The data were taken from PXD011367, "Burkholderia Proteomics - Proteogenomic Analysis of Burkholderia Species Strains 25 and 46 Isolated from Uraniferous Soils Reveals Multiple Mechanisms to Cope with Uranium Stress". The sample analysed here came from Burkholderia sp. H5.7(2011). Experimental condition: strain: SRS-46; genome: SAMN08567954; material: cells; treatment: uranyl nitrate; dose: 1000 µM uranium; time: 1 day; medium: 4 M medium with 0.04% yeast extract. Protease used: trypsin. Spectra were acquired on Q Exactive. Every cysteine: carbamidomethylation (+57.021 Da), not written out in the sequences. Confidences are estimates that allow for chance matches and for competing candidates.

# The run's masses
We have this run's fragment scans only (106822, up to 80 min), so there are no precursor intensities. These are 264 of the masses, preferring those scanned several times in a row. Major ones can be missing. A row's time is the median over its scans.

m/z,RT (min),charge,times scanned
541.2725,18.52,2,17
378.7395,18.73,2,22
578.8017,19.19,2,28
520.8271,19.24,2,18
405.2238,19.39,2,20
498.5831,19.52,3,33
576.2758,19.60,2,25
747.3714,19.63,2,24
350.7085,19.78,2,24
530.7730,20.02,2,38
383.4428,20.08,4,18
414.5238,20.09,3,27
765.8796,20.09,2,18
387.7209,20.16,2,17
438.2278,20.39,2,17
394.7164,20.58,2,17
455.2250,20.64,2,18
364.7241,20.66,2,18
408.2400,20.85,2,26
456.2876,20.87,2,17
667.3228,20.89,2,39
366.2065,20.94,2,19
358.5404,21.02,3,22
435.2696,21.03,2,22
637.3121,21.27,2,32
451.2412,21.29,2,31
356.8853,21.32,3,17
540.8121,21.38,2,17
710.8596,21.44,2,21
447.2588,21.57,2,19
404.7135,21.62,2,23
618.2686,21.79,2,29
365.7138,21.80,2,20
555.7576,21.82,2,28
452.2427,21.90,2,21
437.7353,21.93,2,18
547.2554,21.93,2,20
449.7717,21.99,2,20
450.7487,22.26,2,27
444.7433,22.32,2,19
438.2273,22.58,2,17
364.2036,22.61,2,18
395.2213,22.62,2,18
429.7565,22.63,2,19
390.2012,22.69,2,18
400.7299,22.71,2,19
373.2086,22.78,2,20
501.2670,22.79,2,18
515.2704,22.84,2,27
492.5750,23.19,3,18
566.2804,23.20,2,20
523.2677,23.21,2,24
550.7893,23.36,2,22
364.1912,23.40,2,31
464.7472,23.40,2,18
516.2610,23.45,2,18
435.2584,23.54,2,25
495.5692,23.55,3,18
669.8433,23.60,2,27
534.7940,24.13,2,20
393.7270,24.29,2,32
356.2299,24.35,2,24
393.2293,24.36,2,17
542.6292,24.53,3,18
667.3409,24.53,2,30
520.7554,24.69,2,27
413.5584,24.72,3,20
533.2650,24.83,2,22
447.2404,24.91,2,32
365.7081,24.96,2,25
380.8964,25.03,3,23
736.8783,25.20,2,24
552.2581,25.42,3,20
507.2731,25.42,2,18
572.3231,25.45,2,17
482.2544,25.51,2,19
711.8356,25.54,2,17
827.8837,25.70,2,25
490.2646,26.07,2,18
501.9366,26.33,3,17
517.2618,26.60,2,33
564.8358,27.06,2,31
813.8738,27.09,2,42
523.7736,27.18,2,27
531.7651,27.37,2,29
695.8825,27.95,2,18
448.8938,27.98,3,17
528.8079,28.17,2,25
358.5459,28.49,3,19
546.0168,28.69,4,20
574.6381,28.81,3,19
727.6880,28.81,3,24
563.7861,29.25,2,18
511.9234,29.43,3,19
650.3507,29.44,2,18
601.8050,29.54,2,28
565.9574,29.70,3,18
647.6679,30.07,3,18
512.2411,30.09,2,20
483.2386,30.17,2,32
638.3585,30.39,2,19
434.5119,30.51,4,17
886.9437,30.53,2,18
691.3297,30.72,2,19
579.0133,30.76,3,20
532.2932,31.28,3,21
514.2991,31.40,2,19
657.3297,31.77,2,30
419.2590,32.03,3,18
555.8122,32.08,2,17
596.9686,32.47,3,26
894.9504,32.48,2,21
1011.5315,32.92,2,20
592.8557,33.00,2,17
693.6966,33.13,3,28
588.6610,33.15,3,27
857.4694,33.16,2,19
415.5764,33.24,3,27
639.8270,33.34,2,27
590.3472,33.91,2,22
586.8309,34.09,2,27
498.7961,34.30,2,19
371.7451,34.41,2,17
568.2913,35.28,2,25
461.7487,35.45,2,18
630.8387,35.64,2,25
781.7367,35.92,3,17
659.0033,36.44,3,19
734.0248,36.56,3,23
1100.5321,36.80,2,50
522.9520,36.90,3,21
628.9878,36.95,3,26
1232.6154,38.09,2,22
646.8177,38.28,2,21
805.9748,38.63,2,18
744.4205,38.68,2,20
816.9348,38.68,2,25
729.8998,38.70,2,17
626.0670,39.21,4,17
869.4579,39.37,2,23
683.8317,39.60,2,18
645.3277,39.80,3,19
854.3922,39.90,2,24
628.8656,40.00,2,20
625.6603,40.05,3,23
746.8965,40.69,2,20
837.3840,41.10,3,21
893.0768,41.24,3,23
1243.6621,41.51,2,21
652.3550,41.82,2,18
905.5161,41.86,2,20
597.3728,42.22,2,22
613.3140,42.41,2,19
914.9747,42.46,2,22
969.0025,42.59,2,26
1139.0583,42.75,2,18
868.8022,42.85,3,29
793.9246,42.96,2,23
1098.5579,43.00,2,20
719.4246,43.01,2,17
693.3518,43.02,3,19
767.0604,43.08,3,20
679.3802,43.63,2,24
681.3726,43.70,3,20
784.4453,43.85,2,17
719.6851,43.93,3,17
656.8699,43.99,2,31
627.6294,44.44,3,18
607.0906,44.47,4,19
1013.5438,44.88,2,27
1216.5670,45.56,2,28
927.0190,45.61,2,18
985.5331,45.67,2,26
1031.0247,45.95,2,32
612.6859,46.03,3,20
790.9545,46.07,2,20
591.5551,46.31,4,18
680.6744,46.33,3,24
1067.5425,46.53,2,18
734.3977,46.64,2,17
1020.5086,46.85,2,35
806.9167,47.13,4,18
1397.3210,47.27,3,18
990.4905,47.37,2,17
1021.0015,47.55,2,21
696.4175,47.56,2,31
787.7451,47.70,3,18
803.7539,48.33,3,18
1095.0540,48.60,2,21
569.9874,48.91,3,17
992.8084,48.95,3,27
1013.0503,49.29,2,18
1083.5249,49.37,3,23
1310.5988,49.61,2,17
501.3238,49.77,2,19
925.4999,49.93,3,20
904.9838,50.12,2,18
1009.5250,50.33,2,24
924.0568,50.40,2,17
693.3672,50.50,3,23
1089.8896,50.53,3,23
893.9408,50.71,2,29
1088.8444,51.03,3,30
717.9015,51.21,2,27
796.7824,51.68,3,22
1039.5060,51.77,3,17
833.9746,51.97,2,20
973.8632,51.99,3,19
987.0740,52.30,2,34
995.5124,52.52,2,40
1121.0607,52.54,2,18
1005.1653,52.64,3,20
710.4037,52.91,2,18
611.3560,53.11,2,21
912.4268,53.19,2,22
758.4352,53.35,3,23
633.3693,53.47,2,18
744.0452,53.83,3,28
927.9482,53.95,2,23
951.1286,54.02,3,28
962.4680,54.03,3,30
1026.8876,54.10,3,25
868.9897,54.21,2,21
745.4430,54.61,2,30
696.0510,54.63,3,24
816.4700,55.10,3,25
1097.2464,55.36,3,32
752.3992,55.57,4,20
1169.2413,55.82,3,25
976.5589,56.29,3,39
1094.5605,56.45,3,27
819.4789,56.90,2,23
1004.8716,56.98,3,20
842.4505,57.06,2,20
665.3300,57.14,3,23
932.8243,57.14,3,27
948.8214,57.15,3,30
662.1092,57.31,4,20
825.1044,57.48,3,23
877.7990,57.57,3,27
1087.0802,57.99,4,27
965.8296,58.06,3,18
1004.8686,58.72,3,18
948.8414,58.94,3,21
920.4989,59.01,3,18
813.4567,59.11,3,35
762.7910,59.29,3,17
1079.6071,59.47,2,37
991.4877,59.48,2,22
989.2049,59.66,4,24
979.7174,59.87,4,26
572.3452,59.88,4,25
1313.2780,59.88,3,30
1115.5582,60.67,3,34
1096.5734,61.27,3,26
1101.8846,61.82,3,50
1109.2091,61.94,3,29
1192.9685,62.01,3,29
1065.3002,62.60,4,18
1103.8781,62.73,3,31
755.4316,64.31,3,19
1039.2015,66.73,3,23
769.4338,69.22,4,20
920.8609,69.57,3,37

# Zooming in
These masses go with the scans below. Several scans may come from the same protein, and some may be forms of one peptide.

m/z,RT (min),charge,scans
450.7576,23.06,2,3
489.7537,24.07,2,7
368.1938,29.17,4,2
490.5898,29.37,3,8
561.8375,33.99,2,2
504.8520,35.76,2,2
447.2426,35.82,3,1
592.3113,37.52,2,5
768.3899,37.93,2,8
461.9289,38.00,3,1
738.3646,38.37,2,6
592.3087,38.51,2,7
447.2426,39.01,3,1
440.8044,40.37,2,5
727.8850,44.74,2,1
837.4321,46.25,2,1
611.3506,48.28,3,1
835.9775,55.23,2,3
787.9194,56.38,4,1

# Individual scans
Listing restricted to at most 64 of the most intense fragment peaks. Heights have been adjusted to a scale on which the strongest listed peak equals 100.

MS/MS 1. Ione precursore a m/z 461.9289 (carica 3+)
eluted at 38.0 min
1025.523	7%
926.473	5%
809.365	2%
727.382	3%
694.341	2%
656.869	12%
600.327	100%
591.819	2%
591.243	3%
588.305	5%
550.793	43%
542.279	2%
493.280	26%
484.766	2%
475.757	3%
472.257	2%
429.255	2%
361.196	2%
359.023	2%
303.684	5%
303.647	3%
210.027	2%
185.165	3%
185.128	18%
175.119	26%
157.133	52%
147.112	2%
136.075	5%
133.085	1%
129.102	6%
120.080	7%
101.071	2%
Top candidate: ALVDQIRGQIDR
Reliability: 0.99
Close rivals: none close
Ions assigned: 600.327: y10++, 157.133: a2, 550.793: y9++, 493.280: y8++, 175.119: y1, 185.128: b2, 656.869: y11++, 588.305: y5, 727.382: y6-NH3, 542.279: y9-NH3++, 101.071: imm Q, 429.255: y7++, 591.819: y10-NH3++, 484.766: y8-NH3++

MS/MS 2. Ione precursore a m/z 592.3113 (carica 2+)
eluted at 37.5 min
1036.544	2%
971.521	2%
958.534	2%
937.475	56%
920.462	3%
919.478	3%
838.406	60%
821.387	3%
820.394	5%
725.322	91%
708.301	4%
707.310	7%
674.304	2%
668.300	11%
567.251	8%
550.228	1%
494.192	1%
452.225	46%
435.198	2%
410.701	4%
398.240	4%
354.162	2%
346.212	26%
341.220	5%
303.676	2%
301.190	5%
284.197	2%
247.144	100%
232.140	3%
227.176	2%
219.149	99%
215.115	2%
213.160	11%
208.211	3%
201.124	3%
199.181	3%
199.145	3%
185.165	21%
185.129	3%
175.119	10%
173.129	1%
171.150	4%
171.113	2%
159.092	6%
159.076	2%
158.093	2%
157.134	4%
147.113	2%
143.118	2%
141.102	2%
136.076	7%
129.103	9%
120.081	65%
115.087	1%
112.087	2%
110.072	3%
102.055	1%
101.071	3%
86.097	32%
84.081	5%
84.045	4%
Top candidate: FVVLGTDGYGR
Reliability: 0.99
Close rivals: none close
Ions assigned: 247.144: b2, 219.149: a2, 725.322: y7, 120.081: imm F, 838.406: y8, 937.475: y9, 452.225: y4, 86.097: imm L/I, 346.212: b3, 185.165: internal VL-CO, 668.300: y6, 213.160: internal VL, 175.119: y1, 567.251: y5, 136.076: imm Y, 707.310: y7-H2O, 820.394: y8-H2O, 708.301: y7-NH3, 410.701: y8-H2O++, 171.150: internal VV-CO, 199.145: internal VV, 232.140: y2, 821.387: y8-NH3, 1036.544: y10, 143.118: internal LG-CO, 171.113: internal LG, 215.115: y2-NH3, 112.087: imm R-NH3, 158.093: y1-NH3, 354.162: y7-H2O++, 159.076: internal GT, 435.198: y4-NH3, 550.228: y5-NH3

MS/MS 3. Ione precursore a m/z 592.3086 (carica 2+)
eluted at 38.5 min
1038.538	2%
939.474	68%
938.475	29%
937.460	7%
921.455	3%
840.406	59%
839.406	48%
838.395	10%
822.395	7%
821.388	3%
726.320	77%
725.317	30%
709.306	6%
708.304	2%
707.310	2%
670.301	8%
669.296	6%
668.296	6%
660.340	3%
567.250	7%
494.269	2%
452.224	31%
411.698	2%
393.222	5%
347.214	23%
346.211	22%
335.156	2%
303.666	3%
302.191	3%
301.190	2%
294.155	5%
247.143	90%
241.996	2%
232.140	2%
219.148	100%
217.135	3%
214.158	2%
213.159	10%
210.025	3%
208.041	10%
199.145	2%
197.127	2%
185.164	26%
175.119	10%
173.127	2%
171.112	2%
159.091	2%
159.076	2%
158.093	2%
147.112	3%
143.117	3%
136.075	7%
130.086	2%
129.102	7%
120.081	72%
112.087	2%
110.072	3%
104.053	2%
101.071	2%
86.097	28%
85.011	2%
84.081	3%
Same precursor as scan 2. Shared peaks include scan 2's y1, y2, y4, y5, y6, y7, y8 and y9.
Top candidate: FVVLGTDGYGR
Reliability: 0.99
Close rivals: none close
Ions assigned: 219.148: a2, 247.143: b2, 120.081: imm F, 452.224: y4, 725.317: y7, 86.097: imm L/I, 185.164: internal VL-CO, 346.211: b3, 175.119: y1, 213.159: internal VL, 838.395: y8, 136.075: imm Y, 937.460: y9, 567.250: y5, 668.296: y6, 143.117: internal LG-CO, 232.140: y2, 158.093: y1-NH3, 199.145: internal VV, 707.310: y7-H2O, 171.112: internal LG, 159.076: internal GT, 112.087: imm R-NH3

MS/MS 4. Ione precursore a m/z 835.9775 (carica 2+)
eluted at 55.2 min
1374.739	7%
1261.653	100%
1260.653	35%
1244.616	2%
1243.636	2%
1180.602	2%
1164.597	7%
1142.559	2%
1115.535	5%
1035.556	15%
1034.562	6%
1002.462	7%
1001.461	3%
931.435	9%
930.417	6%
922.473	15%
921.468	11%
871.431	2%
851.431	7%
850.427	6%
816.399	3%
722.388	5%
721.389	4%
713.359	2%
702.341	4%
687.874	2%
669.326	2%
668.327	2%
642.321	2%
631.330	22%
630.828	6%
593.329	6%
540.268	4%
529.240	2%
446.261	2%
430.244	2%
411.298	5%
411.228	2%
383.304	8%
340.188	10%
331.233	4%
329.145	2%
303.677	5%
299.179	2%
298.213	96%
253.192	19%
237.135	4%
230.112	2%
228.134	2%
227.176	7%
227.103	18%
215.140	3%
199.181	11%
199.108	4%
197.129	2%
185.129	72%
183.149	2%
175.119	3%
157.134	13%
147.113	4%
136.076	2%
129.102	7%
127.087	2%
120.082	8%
Top candidate: none found

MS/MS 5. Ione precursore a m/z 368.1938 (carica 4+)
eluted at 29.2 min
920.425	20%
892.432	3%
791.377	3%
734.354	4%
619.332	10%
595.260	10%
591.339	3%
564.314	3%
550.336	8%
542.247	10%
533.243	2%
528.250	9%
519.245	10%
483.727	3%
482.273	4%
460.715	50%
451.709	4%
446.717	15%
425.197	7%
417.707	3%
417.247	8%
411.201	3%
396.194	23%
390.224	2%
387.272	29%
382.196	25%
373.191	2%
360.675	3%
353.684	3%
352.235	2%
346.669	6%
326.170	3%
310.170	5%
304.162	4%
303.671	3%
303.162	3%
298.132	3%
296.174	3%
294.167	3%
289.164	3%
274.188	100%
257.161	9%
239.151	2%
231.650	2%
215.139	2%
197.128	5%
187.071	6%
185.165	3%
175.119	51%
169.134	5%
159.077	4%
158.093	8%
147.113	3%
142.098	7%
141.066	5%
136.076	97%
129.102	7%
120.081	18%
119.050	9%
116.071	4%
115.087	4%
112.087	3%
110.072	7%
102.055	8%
Top candidate: ADDHRPVEYLVR
Reliability: 0.99
Close rivals: none close
Ions assigned: 274.188: y2, 136.076: imm Y, 175.119: y1, 460.715: b8++, 387.272: y3, 396.194: b7++, 920.425: b8, 542.247: b9++, 595.260: b5, 257.161: y2-NH3, 158.093: y1-NH3, 550.336: y4, 102.055: imm E, 110.072: imm H, 187.071: b2, 169.134: internal PV-CO, 197.128: internal PV, 482.273: internal RPVE, 159.077: a2, 451.709: b8-H2O++, 892.432: a8, 298.132: b5++, 791.377: b7, 112.087: imm R-NH3, 326.170: internal PVE, 294.167: internal HR, 390.224: y9+++, 533.243: b9-H2O++

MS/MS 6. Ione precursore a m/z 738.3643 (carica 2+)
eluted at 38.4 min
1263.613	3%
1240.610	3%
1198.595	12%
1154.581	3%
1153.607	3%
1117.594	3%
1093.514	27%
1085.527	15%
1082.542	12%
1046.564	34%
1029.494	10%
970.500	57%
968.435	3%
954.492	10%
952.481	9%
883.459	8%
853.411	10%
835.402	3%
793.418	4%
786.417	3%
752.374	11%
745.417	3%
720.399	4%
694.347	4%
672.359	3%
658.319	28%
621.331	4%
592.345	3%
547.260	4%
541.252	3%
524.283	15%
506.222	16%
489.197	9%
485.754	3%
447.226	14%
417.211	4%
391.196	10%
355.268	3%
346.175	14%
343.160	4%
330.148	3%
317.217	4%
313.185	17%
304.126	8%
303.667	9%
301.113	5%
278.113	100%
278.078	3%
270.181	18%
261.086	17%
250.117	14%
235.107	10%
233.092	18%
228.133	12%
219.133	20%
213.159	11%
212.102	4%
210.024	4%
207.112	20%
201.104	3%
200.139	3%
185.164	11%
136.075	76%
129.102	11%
Top candidate: YNLDPSKPNPMTV
Reliability: 0.99
Close rivals: none close
Ions assigned: 278.113: b2, 136.075: imm Y, 970.500: y9, 658.319: y6, 219.133: y2, 313.185: internal PSK, 261.086: b2-NH3, 506.222: b4, 1085.527: y10, 524.283: internal PSKPN, 447.226: y4, 250.117: a2, 228.133: internal NL, 391.196: b3, 1029.494: b9, 489.197: b4-NH3, 952.481: y9-H2O, 212.102: internal PN, 621.331: internal PSKPNP, 343.160: internal NLD, 200.139: internal NL-CO, 330.148: internal PMT, 485.754: y9++, 786.417: y7
Likely also present: AYSAGAAYQFQGLK, charge 2, m/z 737.87; its peaks: 235.107: b2, 317.217: y3, 592.345: y5, 720.399: y6, 883.459: y7

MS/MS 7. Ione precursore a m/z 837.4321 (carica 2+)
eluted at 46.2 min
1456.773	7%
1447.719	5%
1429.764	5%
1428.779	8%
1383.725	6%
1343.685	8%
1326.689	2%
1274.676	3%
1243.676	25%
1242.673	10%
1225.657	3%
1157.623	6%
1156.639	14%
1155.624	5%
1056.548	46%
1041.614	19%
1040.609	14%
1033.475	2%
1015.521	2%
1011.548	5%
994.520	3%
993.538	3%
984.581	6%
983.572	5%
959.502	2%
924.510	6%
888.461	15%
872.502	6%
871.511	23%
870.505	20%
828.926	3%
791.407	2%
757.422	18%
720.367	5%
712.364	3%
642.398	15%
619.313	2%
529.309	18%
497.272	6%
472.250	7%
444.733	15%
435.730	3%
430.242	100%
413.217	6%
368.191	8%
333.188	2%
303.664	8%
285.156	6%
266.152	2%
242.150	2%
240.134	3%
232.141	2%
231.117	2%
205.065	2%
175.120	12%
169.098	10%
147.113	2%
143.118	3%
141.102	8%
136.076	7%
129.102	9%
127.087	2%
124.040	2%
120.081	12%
Top candidate: AGVGM(ox)SDGLLDLVPSAR
Reliability: 0.99
Close rivals: none close
Ions assigned: 430.242: y4, 870.505: y8, 757.422: y7, 529.309: y5, 642.398: y6, 1040.609: y10, 175.120: y1, 1242.673: y12, 368.191: b5-CH4SO, 285.156: b4, 413.217: y4-NH3, 1155.624: y11, 1225.657: y12-NH3, 828.926: parent-NH3++, 333.188: y3, 205.065: internal GM(ox)

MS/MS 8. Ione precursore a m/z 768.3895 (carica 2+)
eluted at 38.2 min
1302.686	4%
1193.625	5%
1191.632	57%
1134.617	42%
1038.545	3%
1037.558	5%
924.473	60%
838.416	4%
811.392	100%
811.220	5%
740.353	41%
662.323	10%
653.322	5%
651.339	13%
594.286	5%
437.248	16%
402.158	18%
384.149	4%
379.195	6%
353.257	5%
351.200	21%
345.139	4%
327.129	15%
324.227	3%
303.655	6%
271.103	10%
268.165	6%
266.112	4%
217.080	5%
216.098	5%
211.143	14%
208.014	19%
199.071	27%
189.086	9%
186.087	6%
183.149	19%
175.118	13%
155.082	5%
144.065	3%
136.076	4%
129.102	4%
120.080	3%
Top candidate: unknown

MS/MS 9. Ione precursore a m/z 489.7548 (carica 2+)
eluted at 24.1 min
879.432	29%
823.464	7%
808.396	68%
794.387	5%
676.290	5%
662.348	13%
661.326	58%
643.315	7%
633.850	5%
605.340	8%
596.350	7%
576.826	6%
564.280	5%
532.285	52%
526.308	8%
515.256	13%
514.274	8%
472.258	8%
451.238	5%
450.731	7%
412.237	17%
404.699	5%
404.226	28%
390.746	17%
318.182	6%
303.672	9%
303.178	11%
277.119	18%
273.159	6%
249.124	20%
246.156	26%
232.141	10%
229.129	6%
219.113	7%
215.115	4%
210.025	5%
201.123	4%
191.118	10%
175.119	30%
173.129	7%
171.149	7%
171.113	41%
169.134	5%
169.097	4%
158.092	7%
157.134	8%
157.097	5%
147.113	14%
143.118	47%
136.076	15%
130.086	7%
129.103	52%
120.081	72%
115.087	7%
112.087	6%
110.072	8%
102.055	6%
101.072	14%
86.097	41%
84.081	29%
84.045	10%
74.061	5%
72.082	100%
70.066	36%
Top candidate: VAFEQTAGR
Reliability: 0.99
Close rivals: none close
Ions assigned: 72.082: imm V, 120.081: imm F, 808.396: y7, 661.326: y6, 532.285: y5, 143.118: a2, 171.113: b2, 175.119: y1, 879.432: y8, 404.226: y4, 249.124: internal FE-CO, 277.119: internal FE, 101.072: imm Q, 515.256: y5-NH3, 303.178: y3, 232.141: y2, 84.045: imm E-H2O, 191.118: internal AF-CO, 514.274: y5-H2O, 643.315: y6-H2O, 219.113: internal AF, 158.092: y1-NH3, 318.182: b3, 112.087: imm R-NH3, 102.055: imm E, 74.061: imm T, 404.699: y7++, 215.115: y2-NH3

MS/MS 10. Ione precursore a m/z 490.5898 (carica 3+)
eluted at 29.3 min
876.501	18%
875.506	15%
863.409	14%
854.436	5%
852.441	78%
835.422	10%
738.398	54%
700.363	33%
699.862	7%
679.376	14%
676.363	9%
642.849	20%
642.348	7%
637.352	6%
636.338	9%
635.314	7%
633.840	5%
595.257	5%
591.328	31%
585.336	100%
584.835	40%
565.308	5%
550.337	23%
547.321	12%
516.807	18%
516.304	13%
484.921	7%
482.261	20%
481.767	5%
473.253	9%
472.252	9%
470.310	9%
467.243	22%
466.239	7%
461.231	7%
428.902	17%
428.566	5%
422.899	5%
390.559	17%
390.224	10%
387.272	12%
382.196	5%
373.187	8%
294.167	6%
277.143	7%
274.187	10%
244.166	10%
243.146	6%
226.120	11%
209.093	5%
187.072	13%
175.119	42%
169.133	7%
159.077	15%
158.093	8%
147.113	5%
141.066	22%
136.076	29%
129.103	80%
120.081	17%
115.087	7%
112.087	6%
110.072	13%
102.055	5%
The same neutral mass as scan 5, in a different charge state and at about the same time. Shared peaks include that scan's b2, b5, y1, y2, y3, y4 and y9+++.
Top candidate: ADDHRPVEYLVR
Reliability: 0.99
Close rivals: none close
Ions assigned: 175.119: y1, 584.835: y9++, 136.076: imm Y, 550.337: y4, 159.077: a2, 875.506: y7, 679.376: y5, 187.072: b2, 516.304: y8++, 110.072: imm H, 387.272: y3, 274.187: y2, 390.224: y9+++, 158.093: y1-NH3, 642.348: y10++, 699.862: y11++, 112.087: imm R-NH3, 428.566: y10+++, 102.055: imm E, 595.257: b5, 633.840: y10-NH3++

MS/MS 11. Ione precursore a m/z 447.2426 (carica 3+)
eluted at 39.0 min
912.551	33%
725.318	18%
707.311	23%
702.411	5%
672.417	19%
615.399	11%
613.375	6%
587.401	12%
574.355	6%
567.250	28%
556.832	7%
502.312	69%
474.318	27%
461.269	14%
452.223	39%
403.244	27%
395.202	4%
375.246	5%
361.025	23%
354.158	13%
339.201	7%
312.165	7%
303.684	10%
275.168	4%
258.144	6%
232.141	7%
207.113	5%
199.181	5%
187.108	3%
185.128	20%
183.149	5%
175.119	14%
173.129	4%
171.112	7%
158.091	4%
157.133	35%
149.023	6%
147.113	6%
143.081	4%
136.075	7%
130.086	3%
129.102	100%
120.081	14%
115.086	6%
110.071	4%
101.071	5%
Against scan 2, the neutral mass is about 156.10 Da heavier. The peaks in common include that scan's y1, y2, y4, y5 and y7. Moved by the same mass: that scan's b2 to 403.244 (b3 here), b3 to 502.312 (b4 here).
Top candidate: RFVVLGTDGYGR
Reliability: 0.99
Close rivals: none close
Ions assigned: 502.312: b4, 452.223: y4, 567.250: y5, 474.318: a4, 403.244: b3, 707.311: y7-H2O, 672.417: b6, 725.318: y7, 120.081: imm F, 175.119: y1, 354.158: y7-H2O++, 587.401: a5, 615.399: b5, 171.112: internal LG, 136.075: imm Y, 232.141: y2, 375.246: a3, 395.202: y3, 158.091: y1-NH3

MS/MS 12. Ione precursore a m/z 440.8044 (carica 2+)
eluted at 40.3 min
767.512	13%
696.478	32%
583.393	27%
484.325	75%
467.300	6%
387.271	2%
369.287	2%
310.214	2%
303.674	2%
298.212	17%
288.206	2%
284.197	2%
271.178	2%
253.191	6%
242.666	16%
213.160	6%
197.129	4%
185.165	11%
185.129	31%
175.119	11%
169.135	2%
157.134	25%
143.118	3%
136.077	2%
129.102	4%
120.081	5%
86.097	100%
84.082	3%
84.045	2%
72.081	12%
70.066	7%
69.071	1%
Top candidate: LAIVPVLR
Reliability: 0.99
Close rivals: none close
Ions assigned: 86.097: imm L/I, 484.325: y4, 696.478: y6, 185.129: b2, 583.393: y5, 157.134: a2, 298.212: b3, 242.666: y4++, 767.512: y7, 72.081: imm V, 185.165: internal IV-CO, 175.119: y1, 70.066: imm P, 213.160: internal IV, 467.300: y4-NH3, 197.129: internal VP, 271.178: y2-NH3, 310.214: internal IVP, 284.197: internal AIV, 169.135: internal VP-CO, 288.206: y2, 387.271: y3

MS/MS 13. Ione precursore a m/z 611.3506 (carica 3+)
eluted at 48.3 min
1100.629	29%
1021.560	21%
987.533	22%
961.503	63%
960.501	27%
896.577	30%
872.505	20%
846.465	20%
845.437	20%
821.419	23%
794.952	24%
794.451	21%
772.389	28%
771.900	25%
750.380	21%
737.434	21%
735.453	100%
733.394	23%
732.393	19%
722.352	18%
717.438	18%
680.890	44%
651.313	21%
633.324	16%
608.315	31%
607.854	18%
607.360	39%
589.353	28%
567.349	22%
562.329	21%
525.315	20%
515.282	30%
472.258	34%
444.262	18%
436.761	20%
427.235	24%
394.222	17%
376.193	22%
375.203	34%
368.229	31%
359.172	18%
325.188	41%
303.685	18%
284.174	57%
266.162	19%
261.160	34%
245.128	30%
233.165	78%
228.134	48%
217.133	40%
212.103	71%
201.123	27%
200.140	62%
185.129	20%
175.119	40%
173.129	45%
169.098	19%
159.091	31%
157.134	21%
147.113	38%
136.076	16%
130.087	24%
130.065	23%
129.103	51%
Top candidate: FPNLFILDHPLIQHK
Reliability: 0.99
Close rivals: none close
Ions assigned: 735.453: y6, 284.174: y2, 129.103: y1-H2O, 680.890: y11++, 325.188: internal PNL, 217.133: a2, 607.360: y10++, 147.113: y1, 472.258: b4, 375.203: internal NLF, 368.229: y6++, 245.128: b2, 1100.629: y9, 960.501: b8, 794.952: y13++ isotope, 130.087: y1-NH3, 987.533: y8, 794.451: y13++, 737.434: y12++, 436.761: y7++, 525.315: y4, 872.505: y7, 266.162: y2-H2O, 732.393: b6, 359.172: b3, 444.262: a4, 394.222: y3-H2O

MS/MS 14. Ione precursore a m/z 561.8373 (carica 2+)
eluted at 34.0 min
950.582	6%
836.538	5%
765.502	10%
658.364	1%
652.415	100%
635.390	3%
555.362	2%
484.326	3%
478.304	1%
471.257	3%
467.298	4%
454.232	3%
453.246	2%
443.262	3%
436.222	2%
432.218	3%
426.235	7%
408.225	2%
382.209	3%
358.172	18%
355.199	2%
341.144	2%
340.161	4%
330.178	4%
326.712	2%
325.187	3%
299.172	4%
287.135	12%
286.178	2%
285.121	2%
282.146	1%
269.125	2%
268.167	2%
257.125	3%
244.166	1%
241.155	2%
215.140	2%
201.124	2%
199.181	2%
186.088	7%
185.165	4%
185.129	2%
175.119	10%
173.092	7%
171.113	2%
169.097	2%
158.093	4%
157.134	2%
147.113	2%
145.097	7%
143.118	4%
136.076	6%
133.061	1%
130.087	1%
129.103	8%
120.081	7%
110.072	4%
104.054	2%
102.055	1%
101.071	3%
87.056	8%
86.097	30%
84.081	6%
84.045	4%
Top candidate: TANALPAPLVR
Reliability: 0.99
Close rivals: none close
Ions assigned: 652.415: y6, 86.097: imm L/I, 358.172: b4, 287.135: b3, 175.119: y1, 765.502: y7, 87.056: imm N, 186.088: internal AN, 173.092: b2, 145.097: a2, 950.582: y9, 836.538: y8, 340.161: b4-H2O, 330.178: a4, 158.093: y1-NH3, 299.172: internal NAL, 467.298: y4-NH3, 257.125: internal ANA, 484.326: y4, 471.257: b5, 454.232: b5-NH3, 443.262: a5, 635.390: y6-NH3, 453.246: b5-H2O, 269.125: b3-H2O, 341.144: b4-NH3, 326.712: y6++, 555.362: y5, 169.097: internal PA, 185.129: internal AL, 157.134: internal AL-CO, 478.304: internal PAPLV

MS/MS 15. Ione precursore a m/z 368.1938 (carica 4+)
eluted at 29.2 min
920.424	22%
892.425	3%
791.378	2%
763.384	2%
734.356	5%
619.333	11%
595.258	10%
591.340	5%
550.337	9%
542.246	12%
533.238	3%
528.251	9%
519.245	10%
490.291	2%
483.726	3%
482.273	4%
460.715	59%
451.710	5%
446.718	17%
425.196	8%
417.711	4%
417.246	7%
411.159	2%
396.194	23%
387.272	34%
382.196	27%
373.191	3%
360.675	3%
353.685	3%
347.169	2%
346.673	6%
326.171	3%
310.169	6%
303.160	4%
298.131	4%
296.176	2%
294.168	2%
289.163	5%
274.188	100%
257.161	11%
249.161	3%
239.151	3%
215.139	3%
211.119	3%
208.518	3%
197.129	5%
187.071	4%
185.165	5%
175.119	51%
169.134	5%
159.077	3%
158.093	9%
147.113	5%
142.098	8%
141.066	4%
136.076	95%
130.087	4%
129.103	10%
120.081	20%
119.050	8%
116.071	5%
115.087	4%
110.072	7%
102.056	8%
The same precursor as scan 5 and at about the same time. The peaks in common include scan 5's b7++, b8, b8++, b9++, y1, y2, y3 and y4.
Top candidate: ADDHRPVEYLVR
Reliability: 0.99
Close rivals: none close
Ions assigned: 274.188: y2, 136.076: imm Y, 460.715: b8++, 175.119: y1, 387.272: y3, 396.194: b7++, 920.424: b8, 542.246: b9++, 257.161: y2-NH3, 595.258: b5, 158.093: y1-NH3, 550.337: y4, 102.056: imm E, 110.072: imm H, 169.134: internal PV-CO, 451.710: b8-H2O++, 197.129: internal PV, 187.071: b2, 482.273: internal RPVE, 298.131: b5++, 892.425: a8, 159.077: a2, 326.171: internal PVE, 533.238: b9-H2O++, 791.378: b7, 294.168: internal HR, 490.291: internal HRPV, 763.384: a7

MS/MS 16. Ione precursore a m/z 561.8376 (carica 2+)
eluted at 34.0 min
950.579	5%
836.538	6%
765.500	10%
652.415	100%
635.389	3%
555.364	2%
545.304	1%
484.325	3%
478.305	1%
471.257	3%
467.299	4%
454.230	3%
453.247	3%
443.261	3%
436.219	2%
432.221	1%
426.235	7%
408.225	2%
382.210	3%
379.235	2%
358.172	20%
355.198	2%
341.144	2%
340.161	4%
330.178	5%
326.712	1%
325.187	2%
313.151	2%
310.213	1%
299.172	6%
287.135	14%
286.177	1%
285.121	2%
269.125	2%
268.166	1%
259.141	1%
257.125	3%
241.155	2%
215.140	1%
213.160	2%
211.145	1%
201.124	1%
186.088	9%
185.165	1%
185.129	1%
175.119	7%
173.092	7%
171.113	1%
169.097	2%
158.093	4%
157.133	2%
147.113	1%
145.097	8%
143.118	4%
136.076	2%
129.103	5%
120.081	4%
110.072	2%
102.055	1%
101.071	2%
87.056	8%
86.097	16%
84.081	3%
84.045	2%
Same precursor as scan 14 and at about the same time. Shared peaks include scan 14's y1, y4, y5, y6, y6++, y7, y8 and y9.
Top candidate: TANALPAPLVR
Reliability: 0.99
Close rivals: none close
Ions assigned: 652.415: y6, 358.172: b4, 86.097: imm L/I, 287.135: b3, 765.500: y7, 186.088: internal AN, 87.056: imm N, 145.097: a2, 173.092: b2, 175.119: y1, 836.538: y8, 299.172: internal NAL, 950.579: y9, 330.178: a4, 340.161: b4-H2O, 158.093: y1-NH3, 467.299: y4-NH3, 257.125: internal ANA, 484.325: y4, 471.257: b5, 635.389: y6-NH3, 443.261: a5, 453.247: b5-H2O, 454.230: b5-NH3, 341.144: b4-NH3, 269.125: b3-H2O, 555.364: y5, 157.133: internal AL-CO, 169.097: internal PA, 213.160: internal LV, 379.235: internal LPAP, 326.712: y6++, 185.165: internal LV-CO, 185.129: internal AL, 478.305: internal PAPLV, 211.145: internal LP, 259.141: a3, 310.213: internal PLV

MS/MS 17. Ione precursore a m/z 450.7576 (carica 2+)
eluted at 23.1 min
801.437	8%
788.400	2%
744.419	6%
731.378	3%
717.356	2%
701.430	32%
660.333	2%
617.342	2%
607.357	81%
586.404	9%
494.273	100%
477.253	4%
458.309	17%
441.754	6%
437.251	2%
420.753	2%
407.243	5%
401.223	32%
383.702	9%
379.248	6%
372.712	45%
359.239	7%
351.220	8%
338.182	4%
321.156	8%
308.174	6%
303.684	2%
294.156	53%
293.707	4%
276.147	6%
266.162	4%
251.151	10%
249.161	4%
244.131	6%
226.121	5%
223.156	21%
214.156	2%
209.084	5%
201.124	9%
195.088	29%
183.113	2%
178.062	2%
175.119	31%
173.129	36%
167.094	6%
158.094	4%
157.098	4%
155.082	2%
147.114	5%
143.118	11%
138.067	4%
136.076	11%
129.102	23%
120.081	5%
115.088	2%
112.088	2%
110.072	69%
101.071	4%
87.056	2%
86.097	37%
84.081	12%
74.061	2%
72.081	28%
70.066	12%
Top candidate: VGHIGVYR
Reliability: 0.99
Close rivals: none close
Ions assigned: 494.273: y4, 607.357: y5, 110.072: imm H, 294.156: b3, 372.712: y6++, 86.097: imm L/I, 401.223: y7++, 175.119: y1, 195.088: internal GH, 72.081: imm V, 129.102: a2, 223.156: internal HI-CO, 136.076: imm Y, 251.151: internal HI, 321.156: y2-NH3, 801.437: y7, 167.094: internal GH-CO, 276.147: b3-H2O, 441.754: parent-H2O++, 744.419: y6, 379.248: a4, 308.174: internal GHI, 407.243: b4, 158.094: y1-NH3, 266.162: a3, 157.098: b2, 338.182: y2, 437.251: y3, 112.088: imm R-NH3

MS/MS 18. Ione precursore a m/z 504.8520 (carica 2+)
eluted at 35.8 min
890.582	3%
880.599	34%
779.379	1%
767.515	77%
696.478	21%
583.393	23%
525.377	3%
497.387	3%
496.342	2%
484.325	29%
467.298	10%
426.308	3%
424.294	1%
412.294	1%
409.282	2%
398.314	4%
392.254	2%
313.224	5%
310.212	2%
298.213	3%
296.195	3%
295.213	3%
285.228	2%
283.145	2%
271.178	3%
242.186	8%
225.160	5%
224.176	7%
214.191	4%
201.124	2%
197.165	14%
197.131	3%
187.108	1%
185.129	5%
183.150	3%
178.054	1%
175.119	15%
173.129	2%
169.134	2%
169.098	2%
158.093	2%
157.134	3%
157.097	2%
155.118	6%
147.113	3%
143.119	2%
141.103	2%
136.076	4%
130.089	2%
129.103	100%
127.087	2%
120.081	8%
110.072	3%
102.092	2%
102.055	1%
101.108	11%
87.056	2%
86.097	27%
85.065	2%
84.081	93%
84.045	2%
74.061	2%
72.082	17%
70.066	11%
Compared with scan 12, this peptide measures about 128.10 Da heavier. The peaks in common include that scan's y1, y4, y5, y6 and y7. Shifted by that mass: that scan's b2 to 313.224 (b3 here), b3 to 426.308 (b4 here).
Top candidate: KLAIVPVLR
Reliability: 0.99
Close rivals: none close
Ions assigned: 84.081: imm K-NH3, 767.515: y7, 880.599: y8, 484.325: y4, 86.097: imm L/I, 583.393: y5, 696.478: y6, 72.082: imm V, 175.119: y1, 101.108: a1, 70.066: imm P, 467.298: y4-NH3, 242.186: b2, 224.176: b2-H2O, 225.160: b2-NH3, 313.224: b3, 185.129: internal LA, 398.314: a4, 214.191: a2, 426.308: b4, 197.131: internal VP, 295.213: b3-H2O, 157.134: internal LA-CO, 296.195: b3-NH3, 298.213: internal LAI, 525.377: b5, 271.178: y2-NH3, 496.342: parent-NH3++, 285.228: a3, 310.212: internal IVP, 169.134: internal VP-CO, 158.093: y1-NH3, 409.282: b4-NH3

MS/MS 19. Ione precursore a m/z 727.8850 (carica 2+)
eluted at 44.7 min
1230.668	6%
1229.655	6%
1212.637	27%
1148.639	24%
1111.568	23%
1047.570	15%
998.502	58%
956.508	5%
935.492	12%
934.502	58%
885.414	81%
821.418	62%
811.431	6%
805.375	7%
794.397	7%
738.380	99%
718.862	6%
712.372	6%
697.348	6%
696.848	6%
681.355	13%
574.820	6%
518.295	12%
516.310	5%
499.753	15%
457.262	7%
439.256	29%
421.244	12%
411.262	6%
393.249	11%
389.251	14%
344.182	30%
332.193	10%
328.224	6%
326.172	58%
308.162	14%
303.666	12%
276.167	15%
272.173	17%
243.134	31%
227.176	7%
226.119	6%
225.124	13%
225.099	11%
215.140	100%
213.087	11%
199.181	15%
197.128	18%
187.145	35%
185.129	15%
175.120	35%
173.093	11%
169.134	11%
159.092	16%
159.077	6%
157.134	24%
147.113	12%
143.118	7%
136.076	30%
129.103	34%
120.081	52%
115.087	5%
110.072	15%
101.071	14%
Top candidate: EITLLM(ox)GYEITR
Reliability: 0.99
Close rivals: none close
Ions assigned: 215.140: a2, 738.380: y6, 885.414: y7, 821.418: y7-CH4SO, 934.502: y8-CH4SO, 998.502: y8, 326.172: b3-H2O, 175.120: y1, 243.134: b2, 136.076: imm Y, 344.182: b3, 439.256: b4-H2O, 1212.637: y10, 1148.639: y10-CH4SO, 1111.568: y9, 276.167: y2, 499.753: y8++, 199.181: internal LL-CO, 389.251: y3, 225.124: b2-H2O, 681.355: y5, 518.295: y4, 457.262: b4, 227.176: internal LL, 328.224: internal ITL

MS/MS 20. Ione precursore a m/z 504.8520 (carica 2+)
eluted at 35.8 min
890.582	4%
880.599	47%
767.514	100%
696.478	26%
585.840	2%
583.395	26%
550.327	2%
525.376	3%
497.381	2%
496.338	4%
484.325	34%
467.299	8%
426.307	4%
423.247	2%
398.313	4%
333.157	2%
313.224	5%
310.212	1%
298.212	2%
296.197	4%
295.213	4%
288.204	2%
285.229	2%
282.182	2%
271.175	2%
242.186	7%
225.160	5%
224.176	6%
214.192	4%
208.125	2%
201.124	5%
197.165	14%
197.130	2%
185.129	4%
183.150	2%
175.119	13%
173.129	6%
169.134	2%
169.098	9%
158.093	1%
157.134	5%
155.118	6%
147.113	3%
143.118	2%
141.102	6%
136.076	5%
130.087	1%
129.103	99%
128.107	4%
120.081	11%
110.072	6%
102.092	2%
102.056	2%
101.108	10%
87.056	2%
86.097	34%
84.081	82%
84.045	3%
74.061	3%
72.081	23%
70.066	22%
The same precursor as scan 18 and at about the same time. The peaks in common include that scan's b4, b5, y1, y4, y5, y6, y7 and y8.
Top candidate: KLAIVPVLR
Reliability: 0.99
Close rivals: none close
Ions assigned: 767.514: y7, 84.081: imm K-NH3, 880.599: y8, 86.097: imm L/I, 484.325: y4, 583.395: y5, 696.478: y6, 72.081: imm V, 70.066: imm P, 175.119: y1, 101.108: a1, 467.299: y4-NH3, 242.186: b2, 224.176: b2-H2O, 225.160: b2-NH3, 313.224: b3, 157.134: internal LA-CO, 398.313: a4, 185.129: internal LA, 296.197: b3-NH3, 295.213: b3-H2O, 426.307: b4, 214.192: a2, 496.338: parent-NH3++, 525.376: b5, 298.212: internal LAI, 497.381: a5, 285.229: a3, 271.175: y2-NH3, 288.204: y2, 197.130: internal VP, 169.134: internal VP-CO, 310.212: internal IVP, 158.093: y1-NH3

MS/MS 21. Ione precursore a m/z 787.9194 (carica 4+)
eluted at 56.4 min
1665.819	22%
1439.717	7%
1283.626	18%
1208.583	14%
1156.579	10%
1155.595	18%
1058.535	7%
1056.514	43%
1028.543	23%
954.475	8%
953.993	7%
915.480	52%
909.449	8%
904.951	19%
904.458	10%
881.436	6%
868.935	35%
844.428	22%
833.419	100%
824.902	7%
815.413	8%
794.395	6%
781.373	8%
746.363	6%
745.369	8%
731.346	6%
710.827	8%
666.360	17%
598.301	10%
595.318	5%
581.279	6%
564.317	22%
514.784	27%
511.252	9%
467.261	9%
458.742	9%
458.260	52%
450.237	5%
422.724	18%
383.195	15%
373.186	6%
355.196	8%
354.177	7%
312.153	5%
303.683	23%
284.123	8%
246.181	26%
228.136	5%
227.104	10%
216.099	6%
Top candidate: N(deam)VPAANIMFVALVAAPEGVQVFQDAHPDVK
Reliability: 0.65
Close rivals: NVPAANIMFVALVAAPEGVQVFQDAHPDVK selected as M+1 (prob. 0.15)
Either deamidation, or the instrument picked a heavier isotope.
Ions assigned, assuming the first: 833.419: y15++, 458.260: y4, 1056.514: y9, 868.935: y16++, 246.181: y2, 1665.819: y15, 1283.626: y11, 1155.595: y10, 666.360: y6, 383.195: b4, 227.104: internal PE, 904.458: y17++, 598.301: internal PAANIM, 467.261: internal PAANI, 511.252: internal PEGVQ, 355.196: a4, 909.449: y8, 284.123: internal PEG, 781.373: y7, 953.993: y18++, 1439.717: y13, 824.902: y15-NH3++, 1058.535: b10, 354.177: internal PAAN, 794.395: b8-H2O, 595.318: y5, 312.153: b3, 228.136: internal NI

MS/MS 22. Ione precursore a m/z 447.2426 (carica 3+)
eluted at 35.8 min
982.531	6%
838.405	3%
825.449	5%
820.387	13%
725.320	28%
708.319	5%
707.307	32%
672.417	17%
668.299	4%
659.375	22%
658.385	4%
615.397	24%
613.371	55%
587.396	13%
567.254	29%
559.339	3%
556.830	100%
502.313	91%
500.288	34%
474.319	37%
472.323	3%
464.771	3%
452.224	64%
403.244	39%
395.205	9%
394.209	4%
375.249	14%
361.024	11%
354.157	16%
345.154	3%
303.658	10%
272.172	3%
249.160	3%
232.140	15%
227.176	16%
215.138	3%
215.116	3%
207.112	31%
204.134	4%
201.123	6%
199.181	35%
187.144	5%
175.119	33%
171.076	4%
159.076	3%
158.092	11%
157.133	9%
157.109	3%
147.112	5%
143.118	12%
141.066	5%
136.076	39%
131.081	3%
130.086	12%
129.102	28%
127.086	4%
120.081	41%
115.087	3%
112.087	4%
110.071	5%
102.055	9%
The same precursor as scan 11, but 3 min earlier. Recurring here: that scan's b5, b6, y1, y2, y3, y4, y5 and y7.
Top candidate: RFVVLGTDGYGR
Reliability: 0.99
Close rivals: none close
Ions assigned: 502.313: b4, 452.224: y4, 120.081: imm F, 403.244: b3, 136.076: imm Y, 474.319: a4, 175.119: y1, 707.307: y7-H2O, 567.254: y5, 725.320: y7, 615.397: b5, 672.417: b6, 354.157: y7-H2O++, 232.140: y2, 375.249: a3, 820.387: y8-H2O, 158.092: y1-NH3, 395.205: y3, 141.066: internal GT-H2O, 668.299: y6, 112.087: imm R-NH3, 838.405: y8, 157.109: y1-H2O, 215.116: y2-NH3, 159.076: internal GT, 131.081: internal GT-CO

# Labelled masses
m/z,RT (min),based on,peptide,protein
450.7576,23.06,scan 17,VGHIGVYR,upp
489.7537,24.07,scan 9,VAFEQTAGR,biotin--[biotin carboxyl-carrier protein] ligase (A0A108CC47)
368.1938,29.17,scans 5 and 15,ADDHRPVEYLVR,upp
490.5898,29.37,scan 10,ADDHRPVEYLVR,upp
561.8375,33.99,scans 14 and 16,TANALPAPLVR,biotin--[biotin carboxyl-carrier protein] ligase (A0A108CC47)
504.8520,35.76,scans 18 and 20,KLAIVPVLR,upp
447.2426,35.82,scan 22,RFVVLGTDGYGR,aceE
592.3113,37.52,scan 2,FVVLGTDGYGR,aceE
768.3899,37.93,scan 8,unknown,-
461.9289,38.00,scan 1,ALVDQIRGQIDR,aceE
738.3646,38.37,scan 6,YNLDPSKPNPMTV,aceE
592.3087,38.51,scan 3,FVVLGTDGYGR,aceE
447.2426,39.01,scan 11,RFVVLGTDGYGR,aceE
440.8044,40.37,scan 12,LAIVPVLR,upp
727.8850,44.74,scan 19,EITLLM(ox)GYEITR,upp
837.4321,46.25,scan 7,AGVGM(ox)SDGLLDLVPSAR,upp
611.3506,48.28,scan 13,FPNLFILDHPLIQHK,upp
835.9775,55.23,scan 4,unknown,-
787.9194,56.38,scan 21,N(deam)VPAANIMFVALVAAPEGVQVFQDAHPDVK (uncertain),upp

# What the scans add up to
- Scans 1, 2, 3, 6, 11 and 22: 4 peptides of Pyruvate dehydrogenase E1 component (aceE, A0AB74DAP9, Burkholderia ubonensis). These scans cover residues 819-842 and 886-898 of its 898 residues.
- Scans 5, 7, 10, 12, 13, 15, 17, 18, 19, 20 and 21: 8 peptides of Uracil phosphoribosyltransferase (upp, A0A119AQU7, Burkholderia ubonensis). These scans cover residues 7-21, 41-52, 77-122 and 155-184 of its 216 residues.
- Scans 9, 14 and 16: 2 peptides of biotin--[biotin carboxyl-carrier protein] ligase (WM16_18870, A0A108CC47, Burkholderia ubonensis). These scans cover residues 58-77 of its 306 residues.